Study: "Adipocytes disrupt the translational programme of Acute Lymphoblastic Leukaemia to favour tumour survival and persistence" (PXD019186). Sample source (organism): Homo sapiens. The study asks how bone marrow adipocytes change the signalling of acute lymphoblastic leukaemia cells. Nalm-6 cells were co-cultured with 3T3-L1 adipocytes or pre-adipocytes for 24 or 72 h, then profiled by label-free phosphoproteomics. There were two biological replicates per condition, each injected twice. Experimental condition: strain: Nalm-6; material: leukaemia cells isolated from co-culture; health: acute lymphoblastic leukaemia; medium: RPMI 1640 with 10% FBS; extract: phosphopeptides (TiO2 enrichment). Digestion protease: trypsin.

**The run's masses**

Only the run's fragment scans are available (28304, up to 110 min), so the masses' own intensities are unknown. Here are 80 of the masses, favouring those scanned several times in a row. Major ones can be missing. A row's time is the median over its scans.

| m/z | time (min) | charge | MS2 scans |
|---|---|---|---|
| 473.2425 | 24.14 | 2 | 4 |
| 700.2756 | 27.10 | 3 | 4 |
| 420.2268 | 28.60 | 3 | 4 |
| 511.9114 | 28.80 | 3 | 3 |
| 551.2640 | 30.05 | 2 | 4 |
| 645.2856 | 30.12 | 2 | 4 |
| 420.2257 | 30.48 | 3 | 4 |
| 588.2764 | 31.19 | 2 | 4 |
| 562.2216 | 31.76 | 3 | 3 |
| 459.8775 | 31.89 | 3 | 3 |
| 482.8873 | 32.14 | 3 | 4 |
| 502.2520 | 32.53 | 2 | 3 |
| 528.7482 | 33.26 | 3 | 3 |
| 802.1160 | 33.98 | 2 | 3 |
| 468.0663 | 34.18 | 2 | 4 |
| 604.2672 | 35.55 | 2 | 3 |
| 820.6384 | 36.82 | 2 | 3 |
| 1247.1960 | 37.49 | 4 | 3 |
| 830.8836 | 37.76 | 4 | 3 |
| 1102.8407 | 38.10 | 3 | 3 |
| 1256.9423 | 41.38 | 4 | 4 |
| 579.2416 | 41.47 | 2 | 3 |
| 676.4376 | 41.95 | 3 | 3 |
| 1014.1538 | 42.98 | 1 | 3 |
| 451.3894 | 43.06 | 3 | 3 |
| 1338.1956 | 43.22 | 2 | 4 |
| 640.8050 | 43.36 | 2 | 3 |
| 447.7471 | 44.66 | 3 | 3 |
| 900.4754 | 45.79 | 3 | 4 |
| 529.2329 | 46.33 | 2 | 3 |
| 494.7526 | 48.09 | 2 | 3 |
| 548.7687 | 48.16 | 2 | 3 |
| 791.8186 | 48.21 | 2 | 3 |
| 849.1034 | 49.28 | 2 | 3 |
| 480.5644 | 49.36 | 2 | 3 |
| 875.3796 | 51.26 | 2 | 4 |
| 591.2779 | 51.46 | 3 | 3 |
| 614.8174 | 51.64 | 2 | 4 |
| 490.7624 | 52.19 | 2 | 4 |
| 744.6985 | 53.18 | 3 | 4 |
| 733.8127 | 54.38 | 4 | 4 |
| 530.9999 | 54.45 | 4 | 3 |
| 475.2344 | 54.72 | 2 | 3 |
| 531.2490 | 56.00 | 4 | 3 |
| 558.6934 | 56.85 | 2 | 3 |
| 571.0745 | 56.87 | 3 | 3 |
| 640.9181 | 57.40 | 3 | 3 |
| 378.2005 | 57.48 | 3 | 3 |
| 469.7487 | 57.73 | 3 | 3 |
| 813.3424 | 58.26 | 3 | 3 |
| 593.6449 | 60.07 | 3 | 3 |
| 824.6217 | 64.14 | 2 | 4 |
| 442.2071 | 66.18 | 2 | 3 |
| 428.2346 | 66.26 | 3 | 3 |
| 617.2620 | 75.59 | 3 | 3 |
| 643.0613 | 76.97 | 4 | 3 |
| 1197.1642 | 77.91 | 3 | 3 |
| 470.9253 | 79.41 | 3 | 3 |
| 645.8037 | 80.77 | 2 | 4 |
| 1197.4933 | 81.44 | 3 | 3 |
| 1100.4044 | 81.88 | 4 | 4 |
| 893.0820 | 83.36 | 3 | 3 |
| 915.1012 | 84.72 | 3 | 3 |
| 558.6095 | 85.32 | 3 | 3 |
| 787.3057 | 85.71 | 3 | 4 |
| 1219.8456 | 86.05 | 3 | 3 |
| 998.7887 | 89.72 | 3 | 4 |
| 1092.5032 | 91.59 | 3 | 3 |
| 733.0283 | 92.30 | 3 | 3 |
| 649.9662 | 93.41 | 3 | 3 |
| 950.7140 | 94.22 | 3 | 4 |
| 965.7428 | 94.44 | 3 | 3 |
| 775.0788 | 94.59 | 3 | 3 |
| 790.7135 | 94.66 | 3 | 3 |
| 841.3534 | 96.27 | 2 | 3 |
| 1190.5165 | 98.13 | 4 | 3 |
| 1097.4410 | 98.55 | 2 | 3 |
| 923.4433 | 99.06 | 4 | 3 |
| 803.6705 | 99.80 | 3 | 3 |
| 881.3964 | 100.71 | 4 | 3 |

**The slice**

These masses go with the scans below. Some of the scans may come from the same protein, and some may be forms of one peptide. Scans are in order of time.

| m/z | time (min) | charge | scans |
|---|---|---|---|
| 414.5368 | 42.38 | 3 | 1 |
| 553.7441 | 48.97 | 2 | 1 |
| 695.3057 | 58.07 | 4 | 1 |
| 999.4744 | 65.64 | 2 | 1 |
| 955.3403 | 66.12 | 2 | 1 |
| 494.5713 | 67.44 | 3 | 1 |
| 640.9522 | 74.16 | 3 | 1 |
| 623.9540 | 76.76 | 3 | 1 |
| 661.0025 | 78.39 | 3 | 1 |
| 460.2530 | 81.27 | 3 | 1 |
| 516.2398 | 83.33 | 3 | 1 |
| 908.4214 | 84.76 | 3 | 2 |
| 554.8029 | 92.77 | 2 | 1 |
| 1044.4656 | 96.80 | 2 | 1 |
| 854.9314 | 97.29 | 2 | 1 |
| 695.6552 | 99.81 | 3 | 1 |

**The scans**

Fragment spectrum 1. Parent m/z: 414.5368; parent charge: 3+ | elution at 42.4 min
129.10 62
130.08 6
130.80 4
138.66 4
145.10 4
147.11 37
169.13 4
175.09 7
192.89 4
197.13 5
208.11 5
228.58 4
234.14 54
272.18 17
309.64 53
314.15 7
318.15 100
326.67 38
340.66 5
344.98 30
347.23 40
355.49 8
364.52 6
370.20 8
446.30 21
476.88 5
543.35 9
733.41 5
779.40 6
Best match: KMANSS(+79.97)PVLSK
How sure: 65%
Competing matches: KMANS(+79.97)SPVLSK 30%
The site of the modification is ambiguous.
Peak identities (top candidate): y1 at 147.11; y2 at 234.14; y3 at 347.23; y4 at 446.30; y5 at 543.35; y5(2+) at 272.18; y1-18 at 129.10; b3-17 at 314.15

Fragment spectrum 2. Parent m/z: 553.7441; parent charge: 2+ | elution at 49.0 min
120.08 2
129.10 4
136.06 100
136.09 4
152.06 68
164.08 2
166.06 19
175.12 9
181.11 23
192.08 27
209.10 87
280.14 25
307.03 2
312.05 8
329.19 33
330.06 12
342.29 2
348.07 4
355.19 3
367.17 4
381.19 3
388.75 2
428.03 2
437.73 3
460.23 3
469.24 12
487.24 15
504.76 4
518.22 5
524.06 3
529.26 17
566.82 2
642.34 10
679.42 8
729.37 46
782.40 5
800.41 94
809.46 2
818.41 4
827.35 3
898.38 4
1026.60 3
Best match: AHASLMS(+79.97)PGR
How sure: 98%
Competing matches: nothing close
Peak identities: y1 at 175.12; y3 at 329.19; y7 at 827.35; y8 at 898.38; y9(2+) at 518.22; b2 at 209.10; b3 at 280.14; b4 at 367.17; y5-98 at 529.26; y6-98 at 642.34; y7-98 at 729.37; y8-98 at 800.41; y9-98(2+) at 469.24; a2 at 181.11; p-98(2+) at 504.76

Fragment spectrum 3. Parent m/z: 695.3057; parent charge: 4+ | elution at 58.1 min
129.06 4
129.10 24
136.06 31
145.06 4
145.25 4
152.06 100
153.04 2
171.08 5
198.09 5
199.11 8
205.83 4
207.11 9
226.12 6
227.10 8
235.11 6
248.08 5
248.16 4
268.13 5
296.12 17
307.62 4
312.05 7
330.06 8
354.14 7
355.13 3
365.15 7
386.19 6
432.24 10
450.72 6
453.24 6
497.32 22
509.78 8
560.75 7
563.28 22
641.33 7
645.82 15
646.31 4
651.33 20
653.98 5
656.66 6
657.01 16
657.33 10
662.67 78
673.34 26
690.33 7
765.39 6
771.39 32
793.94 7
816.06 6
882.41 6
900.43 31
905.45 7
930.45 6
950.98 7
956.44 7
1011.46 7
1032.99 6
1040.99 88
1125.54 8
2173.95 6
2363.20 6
Best match: AGSSS(+79.97)PEPWARPSC(+57.02)TPQEGGC(+57.02)PRPK at M+2
How sure: 40%
Competing matches: AGS(+79.97)SSPEPWARPSC(+57.02)TPQEGGC(+57.02)PRPK at M+2 10%; AGSS(+79.97)SPEPWARPSC(+57.02)TPQEGGC(+57.02)PRPK at M+2 10%; another sequence or form 40%
The site of the modification is ambiguous.
Peak identities (top candidate): y4 at 497.32; y7 at 771.39; y8 at 900.43; y8(2+) at 450.72; y10 at 1125.54; y10(2+) at 563.28; y18(2+) at 1040.99; y9-17 at 1011.46; b3-18 at 198.09

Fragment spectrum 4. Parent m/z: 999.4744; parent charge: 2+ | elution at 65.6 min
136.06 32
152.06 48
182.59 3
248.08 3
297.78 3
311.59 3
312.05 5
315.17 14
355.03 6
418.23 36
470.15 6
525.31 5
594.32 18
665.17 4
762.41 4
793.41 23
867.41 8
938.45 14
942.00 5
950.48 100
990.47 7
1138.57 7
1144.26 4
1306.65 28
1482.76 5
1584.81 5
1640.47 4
Best match: KDAPIS(+79.97)PASIASSSSTPSSK
How sure: 90%
Competing matches: nothing close
Peak identities: y4 at 418.23; y9 at 867.41; y10 at 938.45; y12 at 1138.57; y14 at 1306.65; b3 at 315.17; b5 at 525.31; y17-98(2+) at 793.41; b6-98 at 594.32; b8-98 at 762.41; b16-98 at 1482.76; p-98(2+) at 950.48; p-18(2+) at 990.47

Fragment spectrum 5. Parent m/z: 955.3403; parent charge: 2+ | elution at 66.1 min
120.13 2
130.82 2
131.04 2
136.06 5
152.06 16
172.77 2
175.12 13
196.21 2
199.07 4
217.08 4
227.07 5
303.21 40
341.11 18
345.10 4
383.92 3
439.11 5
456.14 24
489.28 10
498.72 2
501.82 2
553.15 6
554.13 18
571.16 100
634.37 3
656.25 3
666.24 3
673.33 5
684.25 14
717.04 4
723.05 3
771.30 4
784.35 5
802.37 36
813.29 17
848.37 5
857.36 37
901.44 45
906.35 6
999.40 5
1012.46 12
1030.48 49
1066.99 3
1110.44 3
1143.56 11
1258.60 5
Best match: (+42.01)-S(+79.97)DNDDIEVES(+79.97)DADKR
How sure: 99%
Competing matches: nothing close
Peak identities: y1 at 175.12; y2 at 303.21; y4 at 489.28; y6 at 771.30; y8 at 999.40; y6-98 at 673.33; y7-98 at 802.37; y8-98 at 901.44; y9-98 at 1030.48; y9-18 at 1110.44; y10-98 at 1143.56; y11-98 at 1258.60; b2-98 at 227.07; b3-98 at 341.11; b4-98 at 456.14; b5-98 at 571.16; b6-98 at 684.25; b7-98 at 813.29; p-98(2+) at 906.35; DND internal at 345.10

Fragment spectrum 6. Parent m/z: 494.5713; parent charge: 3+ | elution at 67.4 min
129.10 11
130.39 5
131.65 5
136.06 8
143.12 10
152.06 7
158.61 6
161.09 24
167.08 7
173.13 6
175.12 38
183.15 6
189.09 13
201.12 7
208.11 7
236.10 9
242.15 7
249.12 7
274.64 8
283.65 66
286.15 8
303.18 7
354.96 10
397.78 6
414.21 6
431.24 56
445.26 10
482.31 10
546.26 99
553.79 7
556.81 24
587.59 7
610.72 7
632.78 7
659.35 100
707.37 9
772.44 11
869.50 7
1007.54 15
Best match: TSAVSS(+79.97)PLLDQQR
How sure: 50%
Competing matches: TSAVS(+79.97)SPLLDQQR 50%
The site of the modification is ambiguous.
Peak identities (top candidate): y1 at 175.12; y2 at 303.18; y3 at 431.24; y4 at 546.26; y5 at 659.35; b2 at 189.09; y2-17 at 286.15; y3-17 at 414.21; a2 at 161.09

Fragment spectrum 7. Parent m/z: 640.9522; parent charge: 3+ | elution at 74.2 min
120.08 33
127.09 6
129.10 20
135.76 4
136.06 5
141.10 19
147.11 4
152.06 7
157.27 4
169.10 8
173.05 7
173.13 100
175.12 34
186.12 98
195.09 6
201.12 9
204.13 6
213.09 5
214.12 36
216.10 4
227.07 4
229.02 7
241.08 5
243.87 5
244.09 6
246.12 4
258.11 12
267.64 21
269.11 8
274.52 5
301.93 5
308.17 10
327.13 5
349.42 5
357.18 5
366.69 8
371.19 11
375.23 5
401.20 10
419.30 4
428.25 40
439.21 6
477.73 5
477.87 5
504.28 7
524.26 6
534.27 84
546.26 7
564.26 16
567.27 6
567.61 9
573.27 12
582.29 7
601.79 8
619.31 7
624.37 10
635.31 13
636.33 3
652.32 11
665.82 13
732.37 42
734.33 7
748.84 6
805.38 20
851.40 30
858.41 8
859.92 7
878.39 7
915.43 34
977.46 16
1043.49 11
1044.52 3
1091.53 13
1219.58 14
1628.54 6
Best match: NVLGHMQQGGS(+79.97)PTPFDR
How sure: 99%
Competing matches: nothing close
Peak identities: y1 at 175.12; y4 at 534.27; y4(2+) at 267.64; y5 at 635.31; y6 at 732.37; y6(2+) at 366.69; b2 at 214.12; b6 at 652.32; y7-98(2+) at 401.20; y8-98 at 858.41; y9-98 at 915.43; y10-98 at 1043.49; y14-98(2+) at 748.84; y15-98(2+) at 805.38; b11-98(2+) at 546.26; a2 at 186.12; GH internal at 195.09; HM internal at 269.11; LGH internal at 308.17; LGHM internal at 439.21; imm. F at 120.08

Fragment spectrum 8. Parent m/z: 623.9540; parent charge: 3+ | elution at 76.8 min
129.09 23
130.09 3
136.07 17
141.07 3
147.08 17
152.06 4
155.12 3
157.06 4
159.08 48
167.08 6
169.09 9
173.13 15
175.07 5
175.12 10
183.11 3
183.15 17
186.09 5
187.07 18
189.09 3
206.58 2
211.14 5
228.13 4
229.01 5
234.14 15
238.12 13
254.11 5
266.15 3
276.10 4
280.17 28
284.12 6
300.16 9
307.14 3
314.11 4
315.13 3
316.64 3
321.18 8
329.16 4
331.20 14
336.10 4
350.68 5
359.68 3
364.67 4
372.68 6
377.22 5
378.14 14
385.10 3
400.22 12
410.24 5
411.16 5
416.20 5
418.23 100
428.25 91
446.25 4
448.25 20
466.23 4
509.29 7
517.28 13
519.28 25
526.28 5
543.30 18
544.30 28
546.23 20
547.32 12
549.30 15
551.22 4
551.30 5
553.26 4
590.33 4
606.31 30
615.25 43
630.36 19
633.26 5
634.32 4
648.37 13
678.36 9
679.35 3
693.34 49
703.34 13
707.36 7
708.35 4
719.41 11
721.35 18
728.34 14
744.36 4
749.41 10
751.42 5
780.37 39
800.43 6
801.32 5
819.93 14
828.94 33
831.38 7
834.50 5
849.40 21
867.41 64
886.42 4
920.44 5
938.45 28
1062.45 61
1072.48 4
Relative to scan 4, the neutral mass is about 128.09 Da lighter. Shared peaks include that scan's y4, y9 and y10. Shifted by that mass: scan 4's b3 to 187.07 (b2 here).
Best match: DAPIS(+79.97)PASIASSSSTPSSK
How sure: 95%
Competing matches: nothing close
Peak identities: y2 at 234.14; y3 at 321.18; y4 at 418.23; y5 at 519.28; y6 at 606.31; y7 at 693.34; y8 at 780.37; y9 at 867.41; y10 at 938.45; b2 at 187.07; b3 at 284.12; y1-17 at 130.09; y4-18 at 400.22; y9-18 at 849.40; y10-18 at 920.44; b5-98 at 466.23; b7-98 at 634.32; b8-98 at 721.35; b8-18 at 801.32; b11-18 at 1072.48; a2 at 159.08; S(+79.97)PA internal at 336.10; PIS(+79.97) internal at 378.14; PIS(+79.97)PA internal at 546.23; PIS(+79.97)PAS internal at 633.26

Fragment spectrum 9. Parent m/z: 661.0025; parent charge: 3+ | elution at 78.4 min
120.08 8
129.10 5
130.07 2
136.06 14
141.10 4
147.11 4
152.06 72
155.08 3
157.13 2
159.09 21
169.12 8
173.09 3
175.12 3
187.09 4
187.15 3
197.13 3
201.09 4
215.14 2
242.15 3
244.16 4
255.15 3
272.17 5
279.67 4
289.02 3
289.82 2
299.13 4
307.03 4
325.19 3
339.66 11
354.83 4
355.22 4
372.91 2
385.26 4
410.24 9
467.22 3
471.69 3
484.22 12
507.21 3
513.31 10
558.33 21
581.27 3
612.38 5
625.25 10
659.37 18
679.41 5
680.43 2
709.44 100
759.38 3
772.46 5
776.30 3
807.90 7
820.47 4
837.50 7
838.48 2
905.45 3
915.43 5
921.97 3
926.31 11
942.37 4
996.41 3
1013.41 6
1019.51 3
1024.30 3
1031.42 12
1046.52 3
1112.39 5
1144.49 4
Best match: ERES(+79.97)PPPSALQPVQLPR
How sure: 99%
Competing matches: nothing close
Peak identities: y1 at 175.12; y2 at 272.17; y3 at 385.26; y4 at 513.31; y5 at 612.38; y6 at 709.44; y6(2+) at 355.22; y7 at 837.50; b6 at 776.30; b9 at 1031.42; b10 at 1144.49; y2-17 at 255.15; y7-17 at 820.47; b4-98 at 484.22; b5-98 at 581.27; b6-98(2+) at 339.66; b8-18 at 942.37; b8-18(2+) at 471.69; b9-18 at 1013.41; b9-98(2+) at 467.22; b9-18(2+) at 507.21; b10-98 at 1046.52; PV internal at 197.13; LQ internal at 242.15; QPV internal at 325.19

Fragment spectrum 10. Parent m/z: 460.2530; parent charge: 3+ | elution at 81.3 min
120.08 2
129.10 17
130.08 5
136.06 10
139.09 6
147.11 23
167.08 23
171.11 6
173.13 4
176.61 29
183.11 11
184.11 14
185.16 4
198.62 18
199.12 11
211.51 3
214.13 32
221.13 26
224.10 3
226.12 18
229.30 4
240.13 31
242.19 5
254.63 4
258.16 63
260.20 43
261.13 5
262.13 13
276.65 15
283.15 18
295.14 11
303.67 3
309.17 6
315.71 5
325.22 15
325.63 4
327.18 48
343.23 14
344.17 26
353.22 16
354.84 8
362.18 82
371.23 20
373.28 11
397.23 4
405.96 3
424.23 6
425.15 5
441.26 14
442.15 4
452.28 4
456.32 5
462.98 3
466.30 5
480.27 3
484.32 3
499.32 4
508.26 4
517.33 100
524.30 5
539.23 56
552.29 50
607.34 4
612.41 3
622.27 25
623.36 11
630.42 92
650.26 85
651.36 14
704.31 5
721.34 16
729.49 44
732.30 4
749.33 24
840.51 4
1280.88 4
Best match: RTS(+79.97)PQVLGSILK
How sure: 95%
Competing matches: nothing close
Peak identities: y1 at 147.11; y2 at 260.20; y3 at 373.28; y5 at 517.33; y6 at 630.42; y6(2+) at 315.71; y7 at 729.49; b2 at 258.16; b3 at 425.15; b5 at 650.26; b5(2+) at 325.63; b6 at 749.33; y1-18 at 129.10; y1-17 at 130.08; y2-18 at 242.19; y6-18 at 612.41; y8-17 at 840.51; b3-98 at 327.18; b4-98 at 424.23; b5-98 at 552.29; b5-98(2+) at 276.65; b6-98 at 651.36; b6-17 at 732.30; a5 at 622.27; a6 at 721.34; LG internal at 171.11; PQ internal at 226.12; LGSI internal at 371.23

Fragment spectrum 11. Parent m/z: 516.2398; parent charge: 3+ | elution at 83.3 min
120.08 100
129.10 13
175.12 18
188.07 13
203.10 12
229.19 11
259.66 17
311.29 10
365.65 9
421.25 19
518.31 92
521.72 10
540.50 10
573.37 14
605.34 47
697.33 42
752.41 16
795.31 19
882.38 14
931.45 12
Best match: S(+79.97)DSRTPAFSPFVR
How sure: 45%
Competing matches: SDSRT(+79.97)PAFSPFVR 20%; SDS(+79.97)RTPAFSPFVR 20%
The site of the modification is ambiguous.
Peak identities (top candidate): y1 at 175.12; y3 at 421.25; y4 at 518.31; y4(2+) at 259.66; y5 at 605.34; y6 at 752.41; b7 at 795.31; b7-98 at 697.33; imm. F at 120.08

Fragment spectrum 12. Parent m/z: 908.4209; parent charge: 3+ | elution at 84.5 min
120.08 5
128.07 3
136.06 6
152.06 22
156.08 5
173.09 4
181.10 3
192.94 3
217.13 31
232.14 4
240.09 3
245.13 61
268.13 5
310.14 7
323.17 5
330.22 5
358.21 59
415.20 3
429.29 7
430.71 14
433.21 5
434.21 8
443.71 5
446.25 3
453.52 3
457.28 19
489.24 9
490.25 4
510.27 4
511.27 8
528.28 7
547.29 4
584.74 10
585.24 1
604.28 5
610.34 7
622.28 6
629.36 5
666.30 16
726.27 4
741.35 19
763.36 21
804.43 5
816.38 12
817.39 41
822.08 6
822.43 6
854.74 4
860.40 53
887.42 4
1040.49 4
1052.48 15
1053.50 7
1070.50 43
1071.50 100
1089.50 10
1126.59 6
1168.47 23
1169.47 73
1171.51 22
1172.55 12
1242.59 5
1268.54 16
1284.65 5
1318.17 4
Best match: ATLGPTPTT(+79.97)PPQPPDPSQPPPGPMQH
How sure: 35%
Competing matches: ATLGPT(+79.97)PTTPPQPPDPSQPPPGPMQH 35%; ATLGPTPT(+79.97)TPPQPPDPSQPPPGPMQH 15%
The site of the modification is ambiguous.
Peak identities (top candidate): y1 at 156.08; y6 at 666.30; y7 at 763.36; y8 at 860.40; y8(2+) at 430.71; y11 at 1172.55; y14(2+) at 741.35; b2 at 173.09; b9-98 at 822.43

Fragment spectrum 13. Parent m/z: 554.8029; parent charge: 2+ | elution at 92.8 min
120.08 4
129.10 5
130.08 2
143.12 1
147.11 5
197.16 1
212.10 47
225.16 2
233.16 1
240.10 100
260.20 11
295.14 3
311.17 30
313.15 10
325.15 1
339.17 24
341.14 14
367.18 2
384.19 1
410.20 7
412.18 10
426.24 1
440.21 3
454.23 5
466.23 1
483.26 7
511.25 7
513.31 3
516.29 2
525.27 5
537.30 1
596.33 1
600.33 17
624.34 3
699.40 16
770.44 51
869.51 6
Best match: no confident match

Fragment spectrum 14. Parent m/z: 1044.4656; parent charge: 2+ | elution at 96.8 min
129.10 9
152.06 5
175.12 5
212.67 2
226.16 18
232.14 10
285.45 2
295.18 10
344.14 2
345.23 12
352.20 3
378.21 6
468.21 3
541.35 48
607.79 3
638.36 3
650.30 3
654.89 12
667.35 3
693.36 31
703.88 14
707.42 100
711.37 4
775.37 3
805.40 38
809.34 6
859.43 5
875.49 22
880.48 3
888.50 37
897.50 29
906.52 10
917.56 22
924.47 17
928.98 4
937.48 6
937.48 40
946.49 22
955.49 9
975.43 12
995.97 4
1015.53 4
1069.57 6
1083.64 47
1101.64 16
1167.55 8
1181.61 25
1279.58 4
Best match: DLS(+79.97)TSPKPS(+79.97)PIPS(+79.97)PVLGR
How sure: 45%
Competing matches: DLSTS(+79.97)PKPS(+79.97)PIPS(+79.97)PVLGR 20%; DLST(+79.97)SPKPS(+79.97)PIPS(+79.97)PVLGR 15%; another sequence or form 20%
The site of the modification is ambiguous.
Peak identities (top candidate): y1 at 175.12; y2 at 232.14; y3 at 345.23; y5 at 541.35; y7 at 805.40; y9 at 1015.53; y11 at 1279.58; b7 at 809.34; y7-98 at 707.42; y9-98 at 917.56; y11-98 at 1181.61; y13-98(2+) at 703.88; b7-98 at 711.37; b9-98 at 975.43; PK internal at 226.16

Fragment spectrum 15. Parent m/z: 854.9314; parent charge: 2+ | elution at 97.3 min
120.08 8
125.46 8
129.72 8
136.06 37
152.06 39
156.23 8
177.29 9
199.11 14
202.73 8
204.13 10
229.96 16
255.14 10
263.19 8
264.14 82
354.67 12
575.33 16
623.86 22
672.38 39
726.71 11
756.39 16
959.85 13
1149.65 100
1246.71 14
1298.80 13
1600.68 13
Best match: TPS(+79.97)PPPPIPEDIALGK
How sure: 75%
Competing matches: T(+79.97)PSPPPPIPEDIALGK 15%
The site of the modification is ambiguous.
Peak identities (top candidate): y2 at 204.13; y11 at 1149.65; y11(2+) at 575.33; y12 at 1246.71; y12(2+) at 623.86; y13(2+) at 672.38; b2 at 199.11

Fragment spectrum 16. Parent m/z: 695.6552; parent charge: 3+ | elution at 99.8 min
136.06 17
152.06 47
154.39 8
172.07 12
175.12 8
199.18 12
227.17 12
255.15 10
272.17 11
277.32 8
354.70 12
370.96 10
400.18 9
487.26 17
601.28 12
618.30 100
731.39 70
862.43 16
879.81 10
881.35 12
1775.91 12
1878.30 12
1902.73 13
Best match: LLSNSQT(+79.97)LGNDMLMNTPR
How sure: 35%
Competing matches: LLS(+79.97)NSQTLGNDMLMNTPR 30%; LLSNS(+79.97)QTLGNDMLMNTPR 25%
The site of the modification is ambiguous.
Peak identities (top candidate): y1 at 175.12; y2 at 272.17; y4 at 487.26; y5 at 618.30; y6 at 731.39; y7 at 862.43; b2 at 227.17; y2-17 at 255.15; y5-17 at 601.28; a2 at 199.18; GN internal at 172.07; LGND internal at 400.18

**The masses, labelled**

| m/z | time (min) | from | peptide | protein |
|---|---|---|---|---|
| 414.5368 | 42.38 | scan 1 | KMANSS(+79.97)PVLSK (site uncertain) | CWC25 |
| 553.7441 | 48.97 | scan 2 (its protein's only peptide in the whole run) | AHASLMS(+79.97)PGR | NPAT (rests on one peptide) |
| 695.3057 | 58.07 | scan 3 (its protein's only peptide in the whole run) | AGSSS(+79.97)PEPWARPSC(+57.02)TPQEGGC(+57.02)PRPK at M+2 (only a guess) | MYPOP, if the peptide is right (rests on one peptide) |
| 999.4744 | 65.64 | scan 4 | KDAPIS(+79.97)PASIASSSSTPSSK | TLE4 |
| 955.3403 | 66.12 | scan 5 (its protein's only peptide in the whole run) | (+42.01)-S(+79.97)DNDDIEVES(+79.97)DADKR | MAX (rests on one peptide) |
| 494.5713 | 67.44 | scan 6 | TSAVSS(+79.97)PLLDQQR (site uncertain) | ZC3H13 |
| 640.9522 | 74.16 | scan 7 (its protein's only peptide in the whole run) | NVLGHMQQGGS(+79.97)PTPFDR | PFKM (rests on one peptide) |
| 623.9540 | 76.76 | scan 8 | DAPIS(+79.97)PASIASSSSTPSSK | TLE4 |
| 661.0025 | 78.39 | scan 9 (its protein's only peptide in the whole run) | ERES(+79.97)PPPSALQPVQLPR | MYPOP (rests on one peptide) |
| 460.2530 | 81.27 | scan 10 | RTS(+79.97)PQVLGSILK | NUFIP2 |
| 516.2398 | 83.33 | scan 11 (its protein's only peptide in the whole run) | S(+79.97)DSRTPAFSPFVR (site uncertain) | RAI1 (rests on one peptide) |
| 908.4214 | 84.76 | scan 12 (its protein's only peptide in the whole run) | ATLGPTPTT(+79.97)PPQPPDPSQPPPGPMQH (site uncertain) | PPP1R11 (rests on one peptide) |
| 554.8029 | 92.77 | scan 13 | unknown | - |
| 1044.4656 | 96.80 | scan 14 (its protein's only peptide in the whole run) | DLS(+79.97)TSPKPS(+79.97)PIPS(+79.97)PVLGR (only a guess) | EHBP1, if the peptide is right (rests on one peptide) |
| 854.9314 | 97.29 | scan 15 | TPS(+79.97)PPPPIPEDIALGK (site uncertain) | ZC3H13 |
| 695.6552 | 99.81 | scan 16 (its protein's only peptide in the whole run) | LLSNSQT(+79.97)LGNDMLMNTPR (site uncertain) | TIPIN (rests on one peptide) |

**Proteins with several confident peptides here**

- Scans 4 and 8: 2 peptides of Transducin-like enhancer protein 4 (TLE4, Q04727). These scans cover residues 287-306 of its 773 residues.
- Scans 6 and 15: 2 peptides of Zinc finger CCCH domain-containing protein 13 (ZC3H13, Q5T200). These scans cover residues 237-249 and 263-278 of its 1668 residues.